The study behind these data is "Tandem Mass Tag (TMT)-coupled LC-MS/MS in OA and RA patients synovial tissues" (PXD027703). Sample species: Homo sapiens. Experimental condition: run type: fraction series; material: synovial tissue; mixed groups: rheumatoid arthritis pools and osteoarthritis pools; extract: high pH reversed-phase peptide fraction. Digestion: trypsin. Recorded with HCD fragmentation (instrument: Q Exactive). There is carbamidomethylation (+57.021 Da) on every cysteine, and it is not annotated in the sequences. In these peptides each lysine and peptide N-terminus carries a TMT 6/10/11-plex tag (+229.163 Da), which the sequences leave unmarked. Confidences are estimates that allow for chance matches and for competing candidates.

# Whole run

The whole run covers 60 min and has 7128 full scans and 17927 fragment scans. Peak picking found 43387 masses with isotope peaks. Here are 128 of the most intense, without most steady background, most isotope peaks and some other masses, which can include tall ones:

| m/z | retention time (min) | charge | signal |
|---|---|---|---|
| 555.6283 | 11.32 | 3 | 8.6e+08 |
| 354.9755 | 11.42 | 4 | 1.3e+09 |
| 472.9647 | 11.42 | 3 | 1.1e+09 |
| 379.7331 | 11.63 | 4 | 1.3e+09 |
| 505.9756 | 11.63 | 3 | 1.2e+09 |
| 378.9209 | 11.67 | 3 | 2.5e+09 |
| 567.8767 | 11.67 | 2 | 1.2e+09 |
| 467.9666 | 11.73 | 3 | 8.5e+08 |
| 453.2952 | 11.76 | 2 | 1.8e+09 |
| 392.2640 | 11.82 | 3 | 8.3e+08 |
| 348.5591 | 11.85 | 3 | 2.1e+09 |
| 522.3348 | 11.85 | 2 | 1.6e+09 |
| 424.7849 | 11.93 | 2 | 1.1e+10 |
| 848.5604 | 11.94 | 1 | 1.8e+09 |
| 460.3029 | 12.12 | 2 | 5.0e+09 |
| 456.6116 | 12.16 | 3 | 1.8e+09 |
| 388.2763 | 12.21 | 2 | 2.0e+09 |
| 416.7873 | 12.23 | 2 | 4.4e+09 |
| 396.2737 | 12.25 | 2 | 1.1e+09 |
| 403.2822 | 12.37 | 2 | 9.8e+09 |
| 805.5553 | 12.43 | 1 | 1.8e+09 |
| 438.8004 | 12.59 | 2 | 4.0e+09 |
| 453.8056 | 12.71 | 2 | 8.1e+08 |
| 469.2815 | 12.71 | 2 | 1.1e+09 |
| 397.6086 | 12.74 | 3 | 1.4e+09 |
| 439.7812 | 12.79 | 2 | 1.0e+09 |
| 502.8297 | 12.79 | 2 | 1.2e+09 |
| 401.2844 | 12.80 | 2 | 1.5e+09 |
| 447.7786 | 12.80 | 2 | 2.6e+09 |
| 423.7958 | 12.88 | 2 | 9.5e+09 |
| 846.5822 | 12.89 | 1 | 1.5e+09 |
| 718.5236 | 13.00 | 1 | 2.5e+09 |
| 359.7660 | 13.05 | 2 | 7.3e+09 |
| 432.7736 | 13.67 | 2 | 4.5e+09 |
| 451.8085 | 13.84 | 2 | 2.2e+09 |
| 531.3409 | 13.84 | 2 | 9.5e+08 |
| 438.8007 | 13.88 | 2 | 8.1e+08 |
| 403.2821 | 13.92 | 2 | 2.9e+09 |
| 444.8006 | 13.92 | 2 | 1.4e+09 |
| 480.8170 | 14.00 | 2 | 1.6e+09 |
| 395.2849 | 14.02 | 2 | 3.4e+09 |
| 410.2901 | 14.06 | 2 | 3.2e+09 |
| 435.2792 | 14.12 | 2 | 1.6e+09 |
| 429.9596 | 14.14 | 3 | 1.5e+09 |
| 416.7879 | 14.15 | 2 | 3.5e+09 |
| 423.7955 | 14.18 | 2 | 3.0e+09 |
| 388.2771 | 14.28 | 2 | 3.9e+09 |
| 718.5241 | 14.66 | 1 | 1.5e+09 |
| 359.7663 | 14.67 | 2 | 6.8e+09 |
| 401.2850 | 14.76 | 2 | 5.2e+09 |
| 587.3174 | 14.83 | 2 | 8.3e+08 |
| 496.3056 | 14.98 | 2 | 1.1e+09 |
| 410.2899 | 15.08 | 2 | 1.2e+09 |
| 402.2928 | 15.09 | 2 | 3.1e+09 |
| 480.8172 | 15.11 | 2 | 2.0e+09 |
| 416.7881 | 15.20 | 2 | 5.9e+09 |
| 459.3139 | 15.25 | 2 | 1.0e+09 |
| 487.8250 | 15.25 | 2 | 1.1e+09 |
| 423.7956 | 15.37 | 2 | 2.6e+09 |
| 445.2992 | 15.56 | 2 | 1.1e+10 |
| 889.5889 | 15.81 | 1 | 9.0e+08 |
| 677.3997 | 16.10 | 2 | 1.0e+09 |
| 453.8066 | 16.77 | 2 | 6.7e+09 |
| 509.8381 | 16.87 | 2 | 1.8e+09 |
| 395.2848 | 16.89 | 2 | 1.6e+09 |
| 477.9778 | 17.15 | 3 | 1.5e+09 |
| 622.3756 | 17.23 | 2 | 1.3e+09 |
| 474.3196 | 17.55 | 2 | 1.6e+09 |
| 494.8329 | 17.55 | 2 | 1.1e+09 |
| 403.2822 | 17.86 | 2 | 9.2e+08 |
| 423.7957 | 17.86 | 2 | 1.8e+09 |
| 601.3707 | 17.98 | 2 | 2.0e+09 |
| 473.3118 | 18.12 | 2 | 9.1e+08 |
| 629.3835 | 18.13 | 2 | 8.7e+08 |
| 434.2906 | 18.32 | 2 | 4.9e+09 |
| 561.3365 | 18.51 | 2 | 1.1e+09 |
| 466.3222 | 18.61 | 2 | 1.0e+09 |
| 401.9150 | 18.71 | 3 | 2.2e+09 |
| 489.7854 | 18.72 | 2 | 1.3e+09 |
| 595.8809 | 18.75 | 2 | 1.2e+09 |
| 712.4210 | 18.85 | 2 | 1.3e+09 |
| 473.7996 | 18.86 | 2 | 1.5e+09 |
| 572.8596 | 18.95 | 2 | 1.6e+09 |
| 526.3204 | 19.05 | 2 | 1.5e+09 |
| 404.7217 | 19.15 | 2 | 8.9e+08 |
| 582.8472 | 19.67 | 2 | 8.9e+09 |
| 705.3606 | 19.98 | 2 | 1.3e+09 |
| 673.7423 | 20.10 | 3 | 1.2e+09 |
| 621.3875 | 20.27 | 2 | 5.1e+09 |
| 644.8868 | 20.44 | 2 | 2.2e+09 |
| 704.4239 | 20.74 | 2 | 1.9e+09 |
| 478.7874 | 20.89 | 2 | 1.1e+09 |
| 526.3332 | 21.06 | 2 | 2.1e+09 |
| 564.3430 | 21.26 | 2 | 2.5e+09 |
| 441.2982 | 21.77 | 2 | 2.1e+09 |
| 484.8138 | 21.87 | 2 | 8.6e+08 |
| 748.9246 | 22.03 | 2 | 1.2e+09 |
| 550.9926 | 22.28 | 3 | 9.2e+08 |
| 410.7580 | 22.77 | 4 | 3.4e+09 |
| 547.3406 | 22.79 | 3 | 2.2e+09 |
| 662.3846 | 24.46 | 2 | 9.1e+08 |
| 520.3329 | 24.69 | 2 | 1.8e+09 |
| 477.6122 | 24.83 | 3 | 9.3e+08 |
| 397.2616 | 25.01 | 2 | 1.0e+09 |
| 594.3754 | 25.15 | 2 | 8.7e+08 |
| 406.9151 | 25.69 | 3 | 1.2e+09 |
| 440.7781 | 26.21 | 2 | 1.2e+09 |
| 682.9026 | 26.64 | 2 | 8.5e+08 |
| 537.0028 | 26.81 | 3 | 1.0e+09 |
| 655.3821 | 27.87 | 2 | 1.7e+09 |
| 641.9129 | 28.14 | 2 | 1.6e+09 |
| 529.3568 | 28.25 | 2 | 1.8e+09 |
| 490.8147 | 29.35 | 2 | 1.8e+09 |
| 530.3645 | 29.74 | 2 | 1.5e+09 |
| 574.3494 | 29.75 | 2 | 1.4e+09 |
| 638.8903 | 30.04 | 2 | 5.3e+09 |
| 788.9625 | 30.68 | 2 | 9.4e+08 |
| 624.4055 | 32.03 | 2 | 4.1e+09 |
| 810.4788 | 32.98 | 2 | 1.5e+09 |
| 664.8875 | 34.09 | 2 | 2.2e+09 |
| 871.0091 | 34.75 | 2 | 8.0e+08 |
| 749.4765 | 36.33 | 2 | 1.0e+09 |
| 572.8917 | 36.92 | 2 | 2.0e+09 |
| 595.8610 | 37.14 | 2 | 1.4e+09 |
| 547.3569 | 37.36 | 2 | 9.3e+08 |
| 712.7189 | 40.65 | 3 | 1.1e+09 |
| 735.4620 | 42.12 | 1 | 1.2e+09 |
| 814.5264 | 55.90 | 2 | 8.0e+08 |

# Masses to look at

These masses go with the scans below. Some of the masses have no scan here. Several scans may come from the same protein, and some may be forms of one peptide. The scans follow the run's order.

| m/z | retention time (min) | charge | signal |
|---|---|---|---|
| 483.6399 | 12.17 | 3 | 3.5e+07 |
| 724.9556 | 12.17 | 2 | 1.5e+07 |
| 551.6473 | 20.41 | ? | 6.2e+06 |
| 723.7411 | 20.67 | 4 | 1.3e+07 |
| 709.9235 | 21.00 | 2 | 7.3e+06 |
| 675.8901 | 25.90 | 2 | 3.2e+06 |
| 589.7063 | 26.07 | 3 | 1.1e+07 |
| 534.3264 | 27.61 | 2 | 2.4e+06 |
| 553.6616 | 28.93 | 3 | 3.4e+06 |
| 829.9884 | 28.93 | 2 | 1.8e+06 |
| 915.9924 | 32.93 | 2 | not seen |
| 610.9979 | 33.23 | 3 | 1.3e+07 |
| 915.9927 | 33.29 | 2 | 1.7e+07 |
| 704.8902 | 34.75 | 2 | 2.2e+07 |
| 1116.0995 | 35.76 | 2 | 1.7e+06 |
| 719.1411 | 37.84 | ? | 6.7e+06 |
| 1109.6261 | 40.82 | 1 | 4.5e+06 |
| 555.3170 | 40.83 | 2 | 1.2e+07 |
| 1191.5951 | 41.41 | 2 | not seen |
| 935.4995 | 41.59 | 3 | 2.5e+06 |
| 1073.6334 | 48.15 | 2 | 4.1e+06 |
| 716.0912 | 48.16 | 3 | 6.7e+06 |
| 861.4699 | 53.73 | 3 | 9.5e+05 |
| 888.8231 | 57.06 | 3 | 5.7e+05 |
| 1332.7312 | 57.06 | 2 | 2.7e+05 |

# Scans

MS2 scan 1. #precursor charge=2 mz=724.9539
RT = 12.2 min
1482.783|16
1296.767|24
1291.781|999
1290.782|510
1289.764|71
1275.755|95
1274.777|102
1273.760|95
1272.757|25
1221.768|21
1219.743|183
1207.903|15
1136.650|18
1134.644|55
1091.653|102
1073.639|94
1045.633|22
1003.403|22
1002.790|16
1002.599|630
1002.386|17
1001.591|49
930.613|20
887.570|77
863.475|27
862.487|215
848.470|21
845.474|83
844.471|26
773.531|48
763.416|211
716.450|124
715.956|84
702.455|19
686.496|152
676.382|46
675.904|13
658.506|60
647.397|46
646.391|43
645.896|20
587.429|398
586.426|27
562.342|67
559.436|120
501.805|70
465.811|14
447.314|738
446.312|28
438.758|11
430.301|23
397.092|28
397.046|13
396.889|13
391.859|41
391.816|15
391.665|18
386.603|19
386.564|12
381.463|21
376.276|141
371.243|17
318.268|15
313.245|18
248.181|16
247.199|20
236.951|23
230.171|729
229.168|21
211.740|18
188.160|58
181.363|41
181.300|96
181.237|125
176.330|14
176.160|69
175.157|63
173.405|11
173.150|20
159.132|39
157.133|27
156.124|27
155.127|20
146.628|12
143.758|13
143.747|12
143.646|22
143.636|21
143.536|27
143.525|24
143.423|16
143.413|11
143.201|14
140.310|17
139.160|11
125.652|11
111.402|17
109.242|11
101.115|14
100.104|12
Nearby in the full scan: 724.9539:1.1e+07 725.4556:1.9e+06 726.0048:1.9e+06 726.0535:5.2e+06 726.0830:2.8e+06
Assignment: KVSNDAK
Conf.: fairly confident, 90%
Source protein: Protein disulfide-isomerase A4 (PDIA4, P13667)
Assignments:
- y2, 447.314
- cleaved tag, 230.171
- b5, 1002.599
- b1, 587.429
- y6, 862.487
- y5, 763.416
- b2, 686.496
- y1, 376.276
- p-NH3(2+), 716.450
- a1, 559.436
- b6, 1073.639
- p-H2O(2+), 715.956
- b4, 887.570
- b5(2+), 501.805
- y3, 562.342
- a2, 658.506
- b3, 773.531
- y4, 676.382
- y6-H2O, 844.471

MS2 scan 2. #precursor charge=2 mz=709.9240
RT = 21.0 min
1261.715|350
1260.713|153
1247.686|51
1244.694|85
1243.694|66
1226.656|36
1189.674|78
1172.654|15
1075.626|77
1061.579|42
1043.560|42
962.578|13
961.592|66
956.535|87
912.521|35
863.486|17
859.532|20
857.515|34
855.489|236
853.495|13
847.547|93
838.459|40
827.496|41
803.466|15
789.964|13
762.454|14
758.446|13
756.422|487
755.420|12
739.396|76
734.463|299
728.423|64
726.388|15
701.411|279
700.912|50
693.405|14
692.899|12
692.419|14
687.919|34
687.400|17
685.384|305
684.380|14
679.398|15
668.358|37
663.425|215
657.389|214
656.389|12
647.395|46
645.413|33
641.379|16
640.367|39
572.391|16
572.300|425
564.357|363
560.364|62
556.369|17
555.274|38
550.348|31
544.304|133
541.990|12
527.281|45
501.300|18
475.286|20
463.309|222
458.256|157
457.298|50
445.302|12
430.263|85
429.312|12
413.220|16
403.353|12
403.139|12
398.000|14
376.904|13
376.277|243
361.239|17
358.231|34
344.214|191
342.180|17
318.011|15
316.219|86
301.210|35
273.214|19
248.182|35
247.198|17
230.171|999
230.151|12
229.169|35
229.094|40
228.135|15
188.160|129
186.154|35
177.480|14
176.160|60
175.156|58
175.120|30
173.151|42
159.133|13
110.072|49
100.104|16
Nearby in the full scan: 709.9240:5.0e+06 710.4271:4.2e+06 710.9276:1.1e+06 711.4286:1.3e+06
Assignment: NNNLAVTSK
Conf.: confident, 99%
Source protein: V-type proton ATPase subunit C 1 (ATP6V1C1, P21283)
Assignments:
- cleaved tag, 230.171
- b5, 756.422
- b3, 572.300
- y3, 564.357
- b4, 685.384
- y5, 734.463
- p-NH3(2+), 701.411
- y1, 376.277
- b6, 855.489
- y2, 463.309
- y4, 663.425
- a4, 657.389
- b1, 344.214
- b2, 458.256
- a3, 544.304
- y6, 847.547
- b7, 956.535
- a1, 316.219
- a2, 430.263
- y8, 1075.626
- b5-NH3, 739.396
- y7, 961.592
- a5, 728.423
- p-H2O(2+), 700.912
- a6, 827.496
- int. NN, 229.094
- b6-NH3, 838.459
- b3-NH3, 555.274
- b4-NH3, 668.358
- y4-H2O, 645.413
- int. NNL, 342.180
- int. NL, 228.135
- y2-H2O, 445.302

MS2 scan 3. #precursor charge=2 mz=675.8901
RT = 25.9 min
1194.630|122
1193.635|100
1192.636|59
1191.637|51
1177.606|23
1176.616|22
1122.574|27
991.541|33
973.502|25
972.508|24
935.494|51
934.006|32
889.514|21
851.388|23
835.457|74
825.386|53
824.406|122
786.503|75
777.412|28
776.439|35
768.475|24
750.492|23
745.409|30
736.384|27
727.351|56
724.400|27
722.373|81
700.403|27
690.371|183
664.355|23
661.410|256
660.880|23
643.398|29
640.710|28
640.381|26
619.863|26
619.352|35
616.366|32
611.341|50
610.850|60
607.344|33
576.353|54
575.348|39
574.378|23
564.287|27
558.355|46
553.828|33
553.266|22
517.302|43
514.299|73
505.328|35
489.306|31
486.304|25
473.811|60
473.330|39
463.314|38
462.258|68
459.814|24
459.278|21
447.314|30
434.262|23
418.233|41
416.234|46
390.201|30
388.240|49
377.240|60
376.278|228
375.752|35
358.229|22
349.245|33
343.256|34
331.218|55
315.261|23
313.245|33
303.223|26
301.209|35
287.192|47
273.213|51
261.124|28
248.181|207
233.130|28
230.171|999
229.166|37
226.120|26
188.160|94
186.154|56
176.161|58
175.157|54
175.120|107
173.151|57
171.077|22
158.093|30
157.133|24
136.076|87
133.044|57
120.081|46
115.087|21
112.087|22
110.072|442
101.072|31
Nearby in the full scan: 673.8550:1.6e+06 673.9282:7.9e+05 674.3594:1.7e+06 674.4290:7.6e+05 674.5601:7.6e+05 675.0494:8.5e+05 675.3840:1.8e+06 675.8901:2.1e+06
Assignment: TMIDPTSK
Conf.: confident, 99%
Source protein: Beta-parvin (PARVB, Q9HBI1)
Assignments:
- cleaved tag, 230.171
- y4, 661.410
- y1, 376.278
- b4, 690.371
- b2, 462.258
- b1, 331.218
- b3, 575.348
- y2, 463.314
- y5, 776.439
- y4-H2O, 643.398
- a1, 303.223
- a2, 434.262
- y6, 889.514

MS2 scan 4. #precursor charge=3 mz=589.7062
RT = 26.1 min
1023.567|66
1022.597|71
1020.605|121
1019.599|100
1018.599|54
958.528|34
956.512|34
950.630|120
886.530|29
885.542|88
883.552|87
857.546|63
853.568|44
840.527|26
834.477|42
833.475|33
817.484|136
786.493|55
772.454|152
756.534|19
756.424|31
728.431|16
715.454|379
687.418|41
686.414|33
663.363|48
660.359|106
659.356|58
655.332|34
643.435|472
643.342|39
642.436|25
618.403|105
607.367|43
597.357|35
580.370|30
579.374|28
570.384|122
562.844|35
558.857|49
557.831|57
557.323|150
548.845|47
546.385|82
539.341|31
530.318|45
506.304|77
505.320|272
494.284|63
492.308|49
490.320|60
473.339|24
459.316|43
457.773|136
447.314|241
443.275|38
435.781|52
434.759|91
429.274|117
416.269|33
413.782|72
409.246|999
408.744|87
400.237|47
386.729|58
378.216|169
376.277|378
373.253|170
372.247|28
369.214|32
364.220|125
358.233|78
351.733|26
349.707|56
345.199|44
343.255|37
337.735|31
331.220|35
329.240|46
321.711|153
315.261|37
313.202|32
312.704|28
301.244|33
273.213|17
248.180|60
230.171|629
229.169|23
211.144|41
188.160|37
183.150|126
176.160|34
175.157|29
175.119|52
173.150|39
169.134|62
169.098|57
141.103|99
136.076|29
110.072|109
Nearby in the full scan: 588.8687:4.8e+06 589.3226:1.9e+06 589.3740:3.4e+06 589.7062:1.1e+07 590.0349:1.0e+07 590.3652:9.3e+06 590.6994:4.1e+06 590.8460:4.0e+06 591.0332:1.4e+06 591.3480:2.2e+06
Assignment: DKDPPIPVAK
Conf.: confident, 99%
Source protein: Protein disulfide-isomerase A4 (PDIA4, P13667)
Assignments:
- b3(2+), 409.246
- cleaved tag, 230.171
- y4, 643.435
- y1, 376.277
- y2, 447.314
- b3, 817.484
- b4(2+), 457.773
- y7, 950.630
- y3, 546.385
- b5(2+), 506.304
- b3-H2O(2+), 400.237
- b1, 345.199
- y6, 853.568
- b9-H2O(2+), 687.418
- b6(2+), 562.844
- b2(2+), 351.733

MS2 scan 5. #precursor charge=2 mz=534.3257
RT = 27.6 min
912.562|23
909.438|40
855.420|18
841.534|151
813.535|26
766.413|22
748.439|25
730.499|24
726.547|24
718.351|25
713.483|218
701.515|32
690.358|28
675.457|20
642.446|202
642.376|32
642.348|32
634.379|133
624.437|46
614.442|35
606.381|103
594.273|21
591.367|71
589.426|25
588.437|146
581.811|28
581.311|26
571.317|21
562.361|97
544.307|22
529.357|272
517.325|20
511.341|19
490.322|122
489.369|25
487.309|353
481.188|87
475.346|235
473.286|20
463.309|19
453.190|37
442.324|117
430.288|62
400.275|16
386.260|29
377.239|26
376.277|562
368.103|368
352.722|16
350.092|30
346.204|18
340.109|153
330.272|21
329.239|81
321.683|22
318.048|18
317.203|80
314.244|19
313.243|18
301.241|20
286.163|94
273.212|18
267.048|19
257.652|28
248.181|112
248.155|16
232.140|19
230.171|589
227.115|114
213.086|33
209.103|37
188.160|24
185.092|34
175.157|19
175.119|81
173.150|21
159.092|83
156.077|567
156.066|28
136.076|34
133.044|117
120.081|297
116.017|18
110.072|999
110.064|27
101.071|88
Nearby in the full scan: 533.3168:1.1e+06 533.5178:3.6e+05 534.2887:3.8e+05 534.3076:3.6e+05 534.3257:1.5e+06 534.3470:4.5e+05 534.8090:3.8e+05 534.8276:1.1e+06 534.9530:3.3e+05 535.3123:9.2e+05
Assignment: VLSIAQAH
Conf.: confident, 99%
Source protein: Monocyte differentiation antigen CD14 (CD14, P08571)
Assignments:
- H immonium, 110.072
- cleaved tag, 230.171
- y1, 156.077
- b3, 529.357
- b5, 713.483
- b4, 642.446
- b6, 841.534
- b2, 442.324
- y2, 227.115
- Q immonium, 101.071
- b1, 329.239
- b4-H2O, 624.437
- y2-H2O, 209.103
- a4, 614.442
- b7, 912.562
- a1, 301.241
- b3-H2O, 511.341

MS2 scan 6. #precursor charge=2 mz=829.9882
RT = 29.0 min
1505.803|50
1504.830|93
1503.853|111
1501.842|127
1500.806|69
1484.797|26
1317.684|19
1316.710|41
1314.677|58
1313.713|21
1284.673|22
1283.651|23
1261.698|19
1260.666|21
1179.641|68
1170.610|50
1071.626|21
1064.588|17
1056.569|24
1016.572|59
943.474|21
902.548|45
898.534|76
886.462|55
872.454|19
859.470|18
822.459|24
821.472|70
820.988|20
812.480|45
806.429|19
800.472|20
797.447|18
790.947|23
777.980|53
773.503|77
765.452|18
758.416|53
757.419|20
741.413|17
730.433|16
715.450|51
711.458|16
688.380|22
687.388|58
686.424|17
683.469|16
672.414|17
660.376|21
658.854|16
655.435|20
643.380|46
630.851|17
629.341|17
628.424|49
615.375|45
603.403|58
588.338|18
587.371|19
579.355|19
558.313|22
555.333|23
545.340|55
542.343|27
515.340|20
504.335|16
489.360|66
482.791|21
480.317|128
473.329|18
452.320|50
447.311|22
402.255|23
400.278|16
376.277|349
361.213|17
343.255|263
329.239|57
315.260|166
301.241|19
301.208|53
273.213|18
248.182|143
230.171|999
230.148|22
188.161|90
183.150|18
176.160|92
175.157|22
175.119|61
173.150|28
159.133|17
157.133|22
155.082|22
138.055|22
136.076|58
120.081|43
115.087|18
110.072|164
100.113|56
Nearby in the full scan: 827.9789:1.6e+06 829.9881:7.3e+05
Assignment: LHYNEGLNIK
Conf.: confident, 99%
Source protein: Protein phosphatase inhibitor 2 family member B (PPP1R2B, Q6NXS1) (or a close relative)
Assignments:
- cleaved tag, 230.171
- y1, 376.277
- b1, 343.255
- a1, 315.260
- H immonium, 110.072
- b2, 480.317
- y5, 773.503
- p-NH3(2+), 821.472
- y8, 1179.641
- y2, 489.360
- Y immonium, 136.076
- y3, 603.403
- b5, 886.462
- a2, 452.320
- b8, 1170.610
- b3, 643.380
- a3, 615.375
- y6, 902.548
- y9, 1316.710
- b7, 1056.569
- b6, 943.474
- b4, 757.419
- p-H2O(2+), 820.988
- y9(2+), 658.854

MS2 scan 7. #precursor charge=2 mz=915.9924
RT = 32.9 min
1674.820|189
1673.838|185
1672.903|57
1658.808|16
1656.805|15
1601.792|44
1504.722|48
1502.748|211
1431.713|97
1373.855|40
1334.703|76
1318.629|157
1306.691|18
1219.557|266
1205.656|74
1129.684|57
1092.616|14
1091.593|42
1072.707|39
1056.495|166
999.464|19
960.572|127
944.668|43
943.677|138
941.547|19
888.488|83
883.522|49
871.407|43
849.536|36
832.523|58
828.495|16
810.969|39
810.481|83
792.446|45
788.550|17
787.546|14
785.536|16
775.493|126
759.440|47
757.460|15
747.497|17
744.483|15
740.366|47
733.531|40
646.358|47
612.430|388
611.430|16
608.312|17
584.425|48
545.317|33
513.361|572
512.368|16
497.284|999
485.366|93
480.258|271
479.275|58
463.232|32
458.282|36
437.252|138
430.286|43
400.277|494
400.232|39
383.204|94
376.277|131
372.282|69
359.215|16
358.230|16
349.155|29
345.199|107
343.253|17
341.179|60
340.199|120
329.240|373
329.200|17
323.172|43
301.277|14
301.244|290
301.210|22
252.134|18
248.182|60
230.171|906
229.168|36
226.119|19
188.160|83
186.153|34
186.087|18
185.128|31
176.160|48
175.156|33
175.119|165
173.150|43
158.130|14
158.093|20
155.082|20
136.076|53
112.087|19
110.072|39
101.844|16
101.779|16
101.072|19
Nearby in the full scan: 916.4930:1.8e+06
Assignment: VALVYGQMNEPPGAR
Conf.: confident, 99%
Source protein: ATP synthase F(1) complex subunit beta, mitochondrial (ATP5F1B, P06576)
Assignments:
- y5, 497.284
- cleaved tag, 230.171
- b3, 513.361
- b2, 400.277
- b4, 612.430
- b1, 329.240
- a1, 301.244
- y5-NH3, 480.258
- y11, 1219.557
- y14, 1502.748
- y10, 1056.495
- y1, 175.119
- y12, 1318.629
- b7, 960.572
- b5, 775.493
- y13, 1431.713
- y4-NH3, 383.204
- a3, 485.366
- b10, 1334.703
- b9, 1205.656
- a2, 372.282
- b6, 832.523
- Y immonium, 136.076
- y7, 740.366
- y8, 871.407
- int. PPGA, 323.172
- y4, 400.232
- int. AL, 185.128
- int. PG, 155.082
- y1-NH3, 158.093
- Q immonium, 101.072
- int. PGA, 226.119
- y9, 999.464
- R-NH3 immonium, 112.087
- int. PPG, 252.134
- int. GQ, 186.087
- y6-H2O, 608.312
- a5, 747.497

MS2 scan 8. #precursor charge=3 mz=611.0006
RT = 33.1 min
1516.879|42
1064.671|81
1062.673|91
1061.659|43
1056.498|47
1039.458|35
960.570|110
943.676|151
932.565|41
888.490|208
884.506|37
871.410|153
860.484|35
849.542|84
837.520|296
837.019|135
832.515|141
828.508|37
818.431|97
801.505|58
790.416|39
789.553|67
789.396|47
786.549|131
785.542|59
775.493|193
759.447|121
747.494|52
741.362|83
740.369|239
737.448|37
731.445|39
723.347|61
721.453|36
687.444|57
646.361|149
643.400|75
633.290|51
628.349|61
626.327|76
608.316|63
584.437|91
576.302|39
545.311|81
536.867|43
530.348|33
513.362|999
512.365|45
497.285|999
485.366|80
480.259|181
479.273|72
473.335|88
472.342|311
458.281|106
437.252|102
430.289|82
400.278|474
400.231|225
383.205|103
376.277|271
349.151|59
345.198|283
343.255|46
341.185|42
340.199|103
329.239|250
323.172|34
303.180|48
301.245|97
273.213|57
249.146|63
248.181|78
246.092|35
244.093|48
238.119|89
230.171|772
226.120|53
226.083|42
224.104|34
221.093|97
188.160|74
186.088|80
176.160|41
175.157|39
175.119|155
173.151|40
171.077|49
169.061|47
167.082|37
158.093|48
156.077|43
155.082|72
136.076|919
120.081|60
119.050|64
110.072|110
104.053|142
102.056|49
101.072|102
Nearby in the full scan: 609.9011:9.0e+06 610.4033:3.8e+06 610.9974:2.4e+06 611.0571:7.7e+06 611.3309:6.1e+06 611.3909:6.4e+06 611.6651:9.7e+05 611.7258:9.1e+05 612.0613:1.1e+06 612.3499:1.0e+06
Same neutral mass as scan 7, in a different charge state and at about the same time. Shared peaks include that scan's b6, b7, y1, y4, y5, y7, y8 and y10.
Assignment: VALVYGQMNEPPGAR
Conf.: confident, 99%
Source protein: ATP synthase F(1) complex subunit beta, mitochondrial (ATP5F1B, P06576)
Assignments:
- y5, 497.285
- b3, 513.362
- Y immonium, 136.076
- cleaved tag, 230.171
- b2, 400.278
- b1, 329.239
- y7, 740.369
- y4, 400.231
- b5, 775.493
- y5-NH3, 480.259
- y1, 175.119
- y8, 871.410
- M immonium, 104.053
- b6, 832.515
- b7, 960.570
- y4-NH3, 383.205
- Q immonium, 101.072
- a1, 301.245
- int. YG, 221.093
- int. GQ, 186.088
- a3, 485.366
- y6, 626.327
- int. PG, 155.082
- y5(2+), 249.146
- y6-H2O, 608.316
- y7-NH3, 723.347
- int. YGQ, 349.151
- int. PGA, 226.120
- a5, 747.494
- E immonium, 102.056
- y1-NH3, 158.093
- y3, 303.180
- int. NE, 244.093
- y10, 1056.498
- int. NE-H2O, 226.083
- int. MN, 246.092
- y10-NH3, 1039.458
- int. PPGA, 323.172
Further peaks fit a co-eluting peptide: DLSTIEPLKK, charge 3, m/z 611.06; its peaks: y1 376.277, b2 458.281, b3 545.311, b4 646.361, b5 759.447, b6 888.490, y4 943.676

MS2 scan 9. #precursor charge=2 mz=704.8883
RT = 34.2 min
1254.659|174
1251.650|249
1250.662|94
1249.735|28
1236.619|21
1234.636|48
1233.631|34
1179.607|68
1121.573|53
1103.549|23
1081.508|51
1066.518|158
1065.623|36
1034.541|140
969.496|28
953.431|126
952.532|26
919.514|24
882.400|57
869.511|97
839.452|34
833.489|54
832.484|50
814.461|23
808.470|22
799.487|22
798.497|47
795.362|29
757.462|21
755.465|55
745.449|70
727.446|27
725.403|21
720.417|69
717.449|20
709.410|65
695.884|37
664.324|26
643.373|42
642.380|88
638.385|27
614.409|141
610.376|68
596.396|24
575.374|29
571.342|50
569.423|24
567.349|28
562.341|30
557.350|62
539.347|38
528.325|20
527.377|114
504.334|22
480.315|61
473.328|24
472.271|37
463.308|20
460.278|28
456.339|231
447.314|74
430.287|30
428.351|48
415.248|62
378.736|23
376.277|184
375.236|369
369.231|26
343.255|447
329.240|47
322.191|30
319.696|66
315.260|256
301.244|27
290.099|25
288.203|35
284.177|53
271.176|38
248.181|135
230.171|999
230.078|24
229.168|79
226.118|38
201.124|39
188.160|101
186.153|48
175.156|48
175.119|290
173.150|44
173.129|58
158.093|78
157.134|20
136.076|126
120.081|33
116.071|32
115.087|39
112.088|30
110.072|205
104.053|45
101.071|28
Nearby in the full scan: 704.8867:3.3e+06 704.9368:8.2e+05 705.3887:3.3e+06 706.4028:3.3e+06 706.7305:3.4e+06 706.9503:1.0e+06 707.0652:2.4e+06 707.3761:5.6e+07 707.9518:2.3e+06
Assignment: LIASMSSDSLR
Conf.: confident, 99%
Source protein: Coagulation factor XIII A chain (F13A1, P00488)
Assignments:
- cleaved tag, 230.171
- b1, 343.255
- y3, 375.236
- y1, 175.119
- a1, 315.260
- b2, 456.339
- y10, 1066.518
- b4, 614.409
- b8, 1034.541
- y9, 953.431
- b3, 527.377
- y1-NH3, 158.093
- b5, 745.449
- y8, 882.400
- b6 M+1, 833.489
- b9, 1121.573
- b6, 832.484
- M immonium, 104.053
- y2-NH3, 271.176
- p-H2O(2+), 695.884
- y2, 288.203
- R-NH3 immonium, 112.088
- y7, 795.362
- y6, 664.324
- int. SSD, 290.099
- b7, 919.514
- b4-H2O, 596.396

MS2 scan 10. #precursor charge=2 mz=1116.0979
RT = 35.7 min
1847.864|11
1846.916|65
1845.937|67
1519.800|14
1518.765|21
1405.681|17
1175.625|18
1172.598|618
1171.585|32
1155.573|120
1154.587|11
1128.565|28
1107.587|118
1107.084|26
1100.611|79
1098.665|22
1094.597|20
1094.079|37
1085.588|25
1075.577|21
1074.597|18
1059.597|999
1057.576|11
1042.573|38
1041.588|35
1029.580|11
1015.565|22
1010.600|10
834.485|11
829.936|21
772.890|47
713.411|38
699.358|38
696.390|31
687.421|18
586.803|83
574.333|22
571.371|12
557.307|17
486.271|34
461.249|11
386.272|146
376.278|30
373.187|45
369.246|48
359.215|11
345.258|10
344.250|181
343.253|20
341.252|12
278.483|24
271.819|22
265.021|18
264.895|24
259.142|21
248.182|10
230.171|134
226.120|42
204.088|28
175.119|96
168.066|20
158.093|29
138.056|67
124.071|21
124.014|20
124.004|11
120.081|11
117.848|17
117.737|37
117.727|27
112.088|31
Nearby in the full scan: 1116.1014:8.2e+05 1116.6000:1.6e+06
Assignment: RPTEICADPQFIIGGATR
Conf.: confident, 99%
Source protein: Calpain-2 catalytic subunit (CAPN2, P17655)
Assignments:
- y10, 1059.597
- b8, 1172.598
- b1, 386.272
- cleaved tag, 230.171
- b8-NH3, 1155.573
- p-NH3(2+), 1107.587
- y1, 175.119
- y17, 1845.937
- b11(2+), 772.890
- int. PQF, 373.187
- int. PQ, 226.120
- b4, 713.411
- y10-NH3, 1042.573
- b10(2+), 699.358
- y10-H2O, 1041.588
- int. PQFI, 486.271
- b4-NH3, 696.390
- R-NH3 immonium, 112.088
- y1-NH3, 158.093
- p-H2O(2+), 1107.084
- y6, 574.333
- y14, 1518.765
- y2-NH3, 259.142
- y7, 687.421
- y6-NH3, 557.307
- y13, 1405.681
- b7, 1057.576
- b8-H2O, 1154.587
- a7, 1029.580
- y5, 461.249
- F immonium, 120.081
- y8, 834.485

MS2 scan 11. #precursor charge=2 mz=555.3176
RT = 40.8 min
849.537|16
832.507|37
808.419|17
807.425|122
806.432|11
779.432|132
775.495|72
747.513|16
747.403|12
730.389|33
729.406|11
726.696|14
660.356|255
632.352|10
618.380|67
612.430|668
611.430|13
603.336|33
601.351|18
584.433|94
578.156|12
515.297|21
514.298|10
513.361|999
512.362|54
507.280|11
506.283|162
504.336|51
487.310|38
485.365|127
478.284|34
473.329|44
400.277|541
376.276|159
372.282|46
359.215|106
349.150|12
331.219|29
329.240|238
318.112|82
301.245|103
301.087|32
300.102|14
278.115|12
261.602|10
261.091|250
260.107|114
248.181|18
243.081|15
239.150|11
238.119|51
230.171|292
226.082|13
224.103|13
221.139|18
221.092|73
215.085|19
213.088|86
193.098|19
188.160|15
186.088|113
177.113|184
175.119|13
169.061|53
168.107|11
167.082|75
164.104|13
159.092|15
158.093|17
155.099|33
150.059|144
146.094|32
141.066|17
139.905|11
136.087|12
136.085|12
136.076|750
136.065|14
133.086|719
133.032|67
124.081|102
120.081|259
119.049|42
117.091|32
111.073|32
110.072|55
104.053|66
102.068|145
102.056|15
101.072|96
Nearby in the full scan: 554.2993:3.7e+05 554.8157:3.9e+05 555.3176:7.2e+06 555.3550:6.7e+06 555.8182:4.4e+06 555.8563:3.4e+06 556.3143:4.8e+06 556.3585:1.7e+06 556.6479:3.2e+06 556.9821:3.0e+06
Relative to scan 7, the neutral mass is about 721.35 Da lighter. Shared peaks include that scan's b1, b2, b3, b4 and b5. Moved by the same mass: that scan's y8 to 150.059 (y1 here), y9 to 278.115 (y2 here).
Assignment: VALVYGQM
Conf.: confident, 99%
Source protein: ATP synthase F(1) complex subunit beta, mitochondrial (ATP5F1B, P06576)
Assignments:
- b3, 513.361
- Y immonium, 136.076
- b4, 612.430
- b2, 400.277
- cleaved tag, 230.171
- y2-NH3, 261.091
- b1, 329.240
- y1, 150.059
- a3, 485.365
- y2-H2O, 260.107
- int. GQ, 186.088
- a1, 301.245
- Q immonium, 101.072
- a4, 584.433
- y3-NH3, 318.112
- int. YG, 221.092
- b5, 775.495
- M immonium, 104.053
- a2, 372.282
- int. YG-CO, 193.098
- int. GQ-CO, 158.093
- int. YGQ, 349.150
- y2, 278.115

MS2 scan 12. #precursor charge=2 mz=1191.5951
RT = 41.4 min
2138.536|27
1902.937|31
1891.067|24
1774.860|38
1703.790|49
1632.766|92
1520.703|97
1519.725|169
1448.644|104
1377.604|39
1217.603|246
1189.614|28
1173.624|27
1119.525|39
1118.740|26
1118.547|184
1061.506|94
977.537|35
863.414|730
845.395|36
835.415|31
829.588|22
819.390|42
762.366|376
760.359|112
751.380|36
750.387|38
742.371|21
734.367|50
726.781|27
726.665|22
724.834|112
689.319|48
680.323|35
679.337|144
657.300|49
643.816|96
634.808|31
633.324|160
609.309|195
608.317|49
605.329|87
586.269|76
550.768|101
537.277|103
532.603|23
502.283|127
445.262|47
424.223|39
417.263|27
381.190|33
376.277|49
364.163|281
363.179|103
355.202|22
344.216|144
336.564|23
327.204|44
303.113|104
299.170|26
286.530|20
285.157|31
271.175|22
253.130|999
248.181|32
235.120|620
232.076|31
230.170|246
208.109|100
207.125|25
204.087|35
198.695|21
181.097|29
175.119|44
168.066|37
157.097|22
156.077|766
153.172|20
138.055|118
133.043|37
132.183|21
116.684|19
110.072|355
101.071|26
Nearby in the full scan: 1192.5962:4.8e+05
Assignment: NTGMETPTGVCAALAAAGVQPH
Conf.: confident, 99%
Source protein: Monocyte differentiation antigen CD14 (CD14, P08571)
Assignments:
- y2, 253.130
- y1, 156.077
- b6, 863.414
- y2-H2O, 235.120
- b5, 762.366
- H immonium, 110.072
- y3-NH3, 364.163
- b10, 1217.603
- cleaved tag, 230.170
- b9, 1118.547
- b13, 1519.725
- b4, 633.324
- b1, 344.216
- b3, 502.283
- b12, 1448.644
- int. CAA, 303.113
- y5, 537.277
- y3-H2O, 363.179
- b8, 1061.506
- b14, 1632.766
- a4, 605.329
- int. PTGVCA, 586.269
- a5, 734.367
- y6, 608.317
- b2, 445.262
- int. AALA, 327.204
- y8, 750.387
- b16, 1774.860
- C(cam) immonium, 133.043
- y16-H2O(2+), 751.380
- b6-H2O, 845.395
- y3, 381.190
- a6, 835.415
- int. CA, 232.076
- int. GVQ, 285.157
- b18, 1902.937
- a10, 1189.614
- a2, 417.263
- Q immonium, 101.071
- int. AAGV, 299.170
- int. GV, 157.097

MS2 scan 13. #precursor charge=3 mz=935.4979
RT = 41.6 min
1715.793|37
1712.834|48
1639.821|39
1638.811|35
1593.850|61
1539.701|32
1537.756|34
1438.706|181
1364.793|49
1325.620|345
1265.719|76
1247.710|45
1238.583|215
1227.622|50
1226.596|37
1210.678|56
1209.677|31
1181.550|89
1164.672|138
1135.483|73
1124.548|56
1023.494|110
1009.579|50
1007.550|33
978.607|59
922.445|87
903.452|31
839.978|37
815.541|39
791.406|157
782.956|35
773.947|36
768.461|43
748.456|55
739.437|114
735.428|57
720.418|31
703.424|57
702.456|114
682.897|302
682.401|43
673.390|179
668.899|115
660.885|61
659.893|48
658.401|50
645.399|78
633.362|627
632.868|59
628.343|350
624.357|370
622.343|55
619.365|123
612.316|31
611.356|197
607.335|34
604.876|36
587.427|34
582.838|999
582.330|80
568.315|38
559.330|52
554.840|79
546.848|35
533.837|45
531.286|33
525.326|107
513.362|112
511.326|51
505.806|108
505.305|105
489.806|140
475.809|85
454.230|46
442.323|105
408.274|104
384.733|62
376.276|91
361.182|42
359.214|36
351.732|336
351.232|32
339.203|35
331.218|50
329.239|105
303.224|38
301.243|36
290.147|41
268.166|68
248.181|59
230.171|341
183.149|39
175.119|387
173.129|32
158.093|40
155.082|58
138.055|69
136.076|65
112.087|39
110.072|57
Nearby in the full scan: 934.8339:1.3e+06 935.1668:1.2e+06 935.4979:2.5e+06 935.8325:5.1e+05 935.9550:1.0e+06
Assignment: KDLYAN(+0.98)TVLSGGSTM(+15.99)YPGIADR
Conf.: fairly confident, 90%
Source protein: Beta-actin-like protein 2 (ACTBL2, Q562R1)
Assignments:
- b6(2+), 582.838
- b7(2+), 633.362
- y1, 175.119
- b7-H2O(2+), 624.357
- y6, 628.343
- cleaved tag, 230.171
- b2(2+), 351.732
- b8(2+), 682.897
- y7, 791.406
- b4(2+), 489.806
- b6, 1164.672
- b2, 702.456
- b9(2+), 739.437
- b5(2+), 525.326
- b3(2+), 408.274
- b7, 1265.719
- int. PGI, 268.166
- Y immonium, 136.076
- b4, 978.607
- int. PG, 155.082
- b8, 1364.793
- int. PGIAD, 454.230
- b7-H2O, 1247.710
- y3, 361.182
- y2, 290.147
- y1-NH3, 158.093
- R-NH3 immonium, 112.087
- b3, 815.541
- b12(2+), 839.978
- b10-H2O(2+), 773.947
- int. PGIA, 339.203
- b10(2+), 782.956
- b1, 587.427
- y5, 531.286

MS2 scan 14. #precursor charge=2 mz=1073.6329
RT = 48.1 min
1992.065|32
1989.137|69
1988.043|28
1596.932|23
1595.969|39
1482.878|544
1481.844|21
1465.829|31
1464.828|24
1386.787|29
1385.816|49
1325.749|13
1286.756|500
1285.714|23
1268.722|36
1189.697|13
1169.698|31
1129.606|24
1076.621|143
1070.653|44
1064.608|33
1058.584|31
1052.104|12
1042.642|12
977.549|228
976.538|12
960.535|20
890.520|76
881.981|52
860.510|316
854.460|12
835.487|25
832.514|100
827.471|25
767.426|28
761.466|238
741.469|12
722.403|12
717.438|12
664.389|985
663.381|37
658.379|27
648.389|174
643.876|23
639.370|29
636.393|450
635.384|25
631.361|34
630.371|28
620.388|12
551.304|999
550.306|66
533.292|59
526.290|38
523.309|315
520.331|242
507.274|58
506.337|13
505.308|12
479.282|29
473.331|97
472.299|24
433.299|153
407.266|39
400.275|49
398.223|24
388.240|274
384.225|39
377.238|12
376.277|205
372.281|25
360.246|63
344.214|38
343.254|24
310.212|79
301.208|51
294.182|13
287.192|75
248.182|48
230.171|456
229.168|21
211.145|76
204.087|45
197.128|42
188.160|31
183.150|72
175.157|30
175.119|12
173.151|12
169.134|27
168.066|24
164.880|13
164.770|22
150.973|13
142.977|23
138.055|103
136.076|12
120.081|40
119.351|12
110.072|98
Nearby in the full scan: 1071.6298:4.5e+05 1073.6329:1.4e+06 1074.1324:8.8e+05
Assignment: GTYIPVPIVSELQSGK
Conf.: confident, 99%
Source protein: Coagulation factor XIII A chain (F13A1, P00488)
Assignments:
- b3, 551.304
- b4, 664.389
- y12, 1482.878
- y10, 1286.756
- cleaved tag, 230.171
- a4, 636.393
- b6, 860.510
- a3, 523.309
- b2, 388.240
- y3, 520.331
- y5, 761.466
- y7, 977.549
- y1, 376.277
- y4, 648.389
- y2, 433.299
- y8, 1076.621
- a6, 832.514
- int. IPV, 310.212
- int. IP, 211.145
- y6, 890.520
- b1, 287.192
- int. IP-CO, 183.150
- a2, 360.246
- b3-H2O, 533.292
- y11, 1385.816
- b8, 1070.653
- int. PV, 197.128
- y13, 1595.969
- int. IPVP, 407.266
- int. PIVSE, 526.290
- y4-NH3, 631.361
- int. PIVSEL, 639.370
- int. PV-CO, 169.134
- y10(2+), 643.876
- int. PVPIV, 506.337
- int. PVP, 294.182
- y9, 1189.697
- Y immonium, 136.076

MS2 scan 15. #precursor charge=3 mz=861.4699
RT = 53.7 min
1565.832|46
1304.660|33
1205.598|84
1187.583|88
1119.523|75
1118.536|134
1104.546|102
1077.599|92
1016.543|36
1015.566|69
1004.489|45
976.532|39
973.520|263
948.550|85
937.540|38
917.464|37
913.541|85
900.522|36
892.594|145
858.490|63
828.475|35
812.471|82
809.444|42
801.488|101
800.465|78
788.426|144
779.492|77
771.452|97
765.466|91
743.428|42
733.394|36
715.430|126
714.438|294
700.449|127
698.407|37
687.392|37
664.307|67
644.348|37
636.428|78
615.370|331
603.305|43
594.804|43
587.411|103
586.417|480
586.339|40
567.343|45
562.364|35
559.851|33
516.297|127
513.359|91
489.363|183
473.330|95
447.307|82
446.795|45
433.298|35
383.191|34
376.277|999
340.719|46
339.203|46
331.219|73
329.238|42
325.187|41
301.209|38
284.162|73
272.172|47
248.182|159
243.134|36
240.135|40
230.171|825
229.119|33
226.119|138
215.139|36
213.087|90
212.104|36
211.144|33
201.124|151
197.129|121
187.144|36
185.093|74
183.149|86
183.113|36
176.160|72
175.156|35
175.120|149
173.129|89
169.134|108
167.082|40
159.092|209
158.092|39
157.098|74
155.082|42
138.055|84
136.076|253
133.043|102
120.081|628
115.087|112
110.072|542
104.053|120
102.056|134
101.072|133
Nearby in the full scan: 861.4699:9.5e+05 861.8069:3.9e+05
Assignment: GTQVVGSDMTVTVEFTNPLK at M+1
Conf.: confident, 99%
Source protein: Coagulation factor XIII A chain (F13A1, P00488)
Assignments:
- y1, 376.277
- cleaved tag, 230.171
- F immonium, 120.081
- y3, 586.417
- b4, 615.370
- b5, 714.438
- b8, 973.520
- y2, 489.363
- E immonium, 102.056
- Q immonium, 101.072
- b3, 516.297
- y4, 700.449
- M immonium, 104.053
- b9, 1104.546
- y5, 801.488
- b6, 771.452
- y7, 1077.599
- b10-H2O, 1187.583
- b10, 1205.598
- b7, 858.490
- int. NPL, 325.187
- b11, 1304.660

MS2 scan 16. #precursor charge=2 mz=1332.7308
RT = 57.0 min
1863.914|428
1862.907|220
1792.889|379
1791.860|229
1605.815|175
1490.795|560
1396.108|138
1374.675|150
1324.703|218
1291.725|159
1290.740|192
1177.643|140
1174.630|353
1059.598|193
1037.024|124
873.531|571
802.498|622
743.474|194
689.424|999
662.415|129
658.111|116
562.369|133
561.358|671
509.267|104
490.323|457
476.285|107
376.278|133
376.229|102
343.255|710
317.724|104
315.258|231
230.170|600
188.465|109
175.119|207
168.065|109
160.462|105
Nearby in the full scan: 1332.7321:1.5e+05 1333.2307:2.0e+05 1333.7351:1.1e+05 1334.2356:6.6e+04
Assignment: LFAQLAGEDAEISAFELQTILR
Conf.: confident, 99%
Source protein: Calpain-2 catalytic subunit (CAPN2, P17655)
Assignments:
- b4, 689.424
- b1, 343.255
- b3, 561.358
- b5, 802.498
- cleaved tag, 230.170
- b6, 873.531
- y13, 1490.795
- b2, 490.323
- b9, 1174.630
- a1, 315.258
- y1, 175.119
- y6, 743.474
- b8, 1059.598
- y11, 1290.740
- y10, 1177.643

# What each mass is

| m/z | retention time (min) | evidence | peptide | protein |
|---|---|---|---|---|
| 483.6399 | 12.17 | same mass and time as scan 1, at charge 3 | KVSNDAK | PDIA4 |
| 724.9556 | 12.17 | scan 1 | KVSNDAK | PDIA4 |
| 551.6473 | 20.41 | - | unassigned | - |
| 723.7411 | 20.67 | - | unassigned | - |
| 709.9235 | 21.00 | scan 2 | NNNLAVTSK | ATP6V1C1 |
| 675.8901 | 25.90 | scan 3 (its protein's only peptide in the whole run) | TMIDPTSK | PARVB (rests on one peptide) |
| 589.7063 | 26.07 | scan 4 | DKDPPIPVAK | PDIA4 |
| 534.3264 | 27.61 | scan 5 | VLSIAQAH | CD14 |
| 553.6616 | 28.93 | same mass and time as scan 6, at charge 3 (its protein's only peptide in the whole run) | LHYNEGLNIK | PPP1R2B (or a close relative) (rests on one peptide) |
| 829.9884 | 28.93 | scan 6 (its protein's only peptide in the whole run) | LHYNEGLNIK | PPP1R2B (or a close relative) (rests on one peptide) |
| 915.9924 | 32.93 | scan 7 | VALVYGQMNEPPGAR | ATP5F1B |
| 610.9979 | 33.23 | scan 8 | VALVYGQMNEPPGAR | ATP5F1B |
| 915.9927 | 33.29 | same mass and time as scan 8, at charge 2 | VALVYGQMNEPPGAR | ATP5F1B |
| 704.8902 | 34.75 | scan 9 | LIASMSSDSLR | F13A1 |
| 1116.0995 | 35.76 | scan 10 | RPTEICADPQFIIGGATR | CAPN2 |
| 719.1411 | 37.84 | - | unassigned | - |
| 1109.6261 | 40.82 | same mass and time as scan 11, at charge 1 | VALVYGQM | ATP5F1B |
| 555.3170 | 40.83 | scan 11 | VALVYGQM | ATP5F1B |
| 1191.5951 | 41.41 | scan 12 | NTGMETPTGVCAALAAAGVQPH | CD14 |
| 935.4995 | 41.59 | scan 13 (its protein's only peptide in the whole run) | KDLYAN(+0.98)TVLSGGSTM(+15.99)YPGIADR | ACTBL2 (rests on one peptide) |
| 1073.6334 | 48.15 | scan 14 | GTYIPVPIVSELQSGK | F13A1 |
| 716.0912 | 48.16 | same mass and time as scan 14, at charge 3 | GTYIPVPIVSELQSGK | F13A1 |
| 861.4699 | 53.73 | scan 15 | GTQVVGSDMTVTVEFTNPLK at M+1 | F13A1 |
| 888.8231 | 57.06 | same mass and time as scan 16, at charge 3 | LFAQLAGEDAEISAFELQTILR | CAPN2 |
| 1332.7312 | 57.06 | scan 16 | LFAQLAGEDAEISAFELQTILR | CAPN2 |

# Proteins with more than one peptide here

- Scans 1 and 4: 2 peptides of Protein disulfide-isomerase A4 (PDIA4, P13667). These scans cover residues 110-119 and 401-407 of its 645 residues.
- Scans 5 and 12: 2 peptides of Monocyte differentiation antigen CD14 (CD14, P08571). These scans cover residues 174-181 and 231-252 of its 375 residues.
- Scans 7, 8 and 11: 2 peptides of ATP synthase F(1) complex subunit beta, mitochondrial (ATP5F1B, P06576). These scans cover residues 265-279 of its 529 residues.
- Scans 9, 14 and 15: 3 peptides of Coagulation factor XIII A chain (F13A1, P00488). These scans cover residues 115-130, 639-658 and 706-716 of its 732 residues.
- Scans 10 and 16: 2 peptides of Calpain-2 catalytic subunit (CAPN2, P17655). These scans cover residues 77-94 and 537-558 of its 700 residues.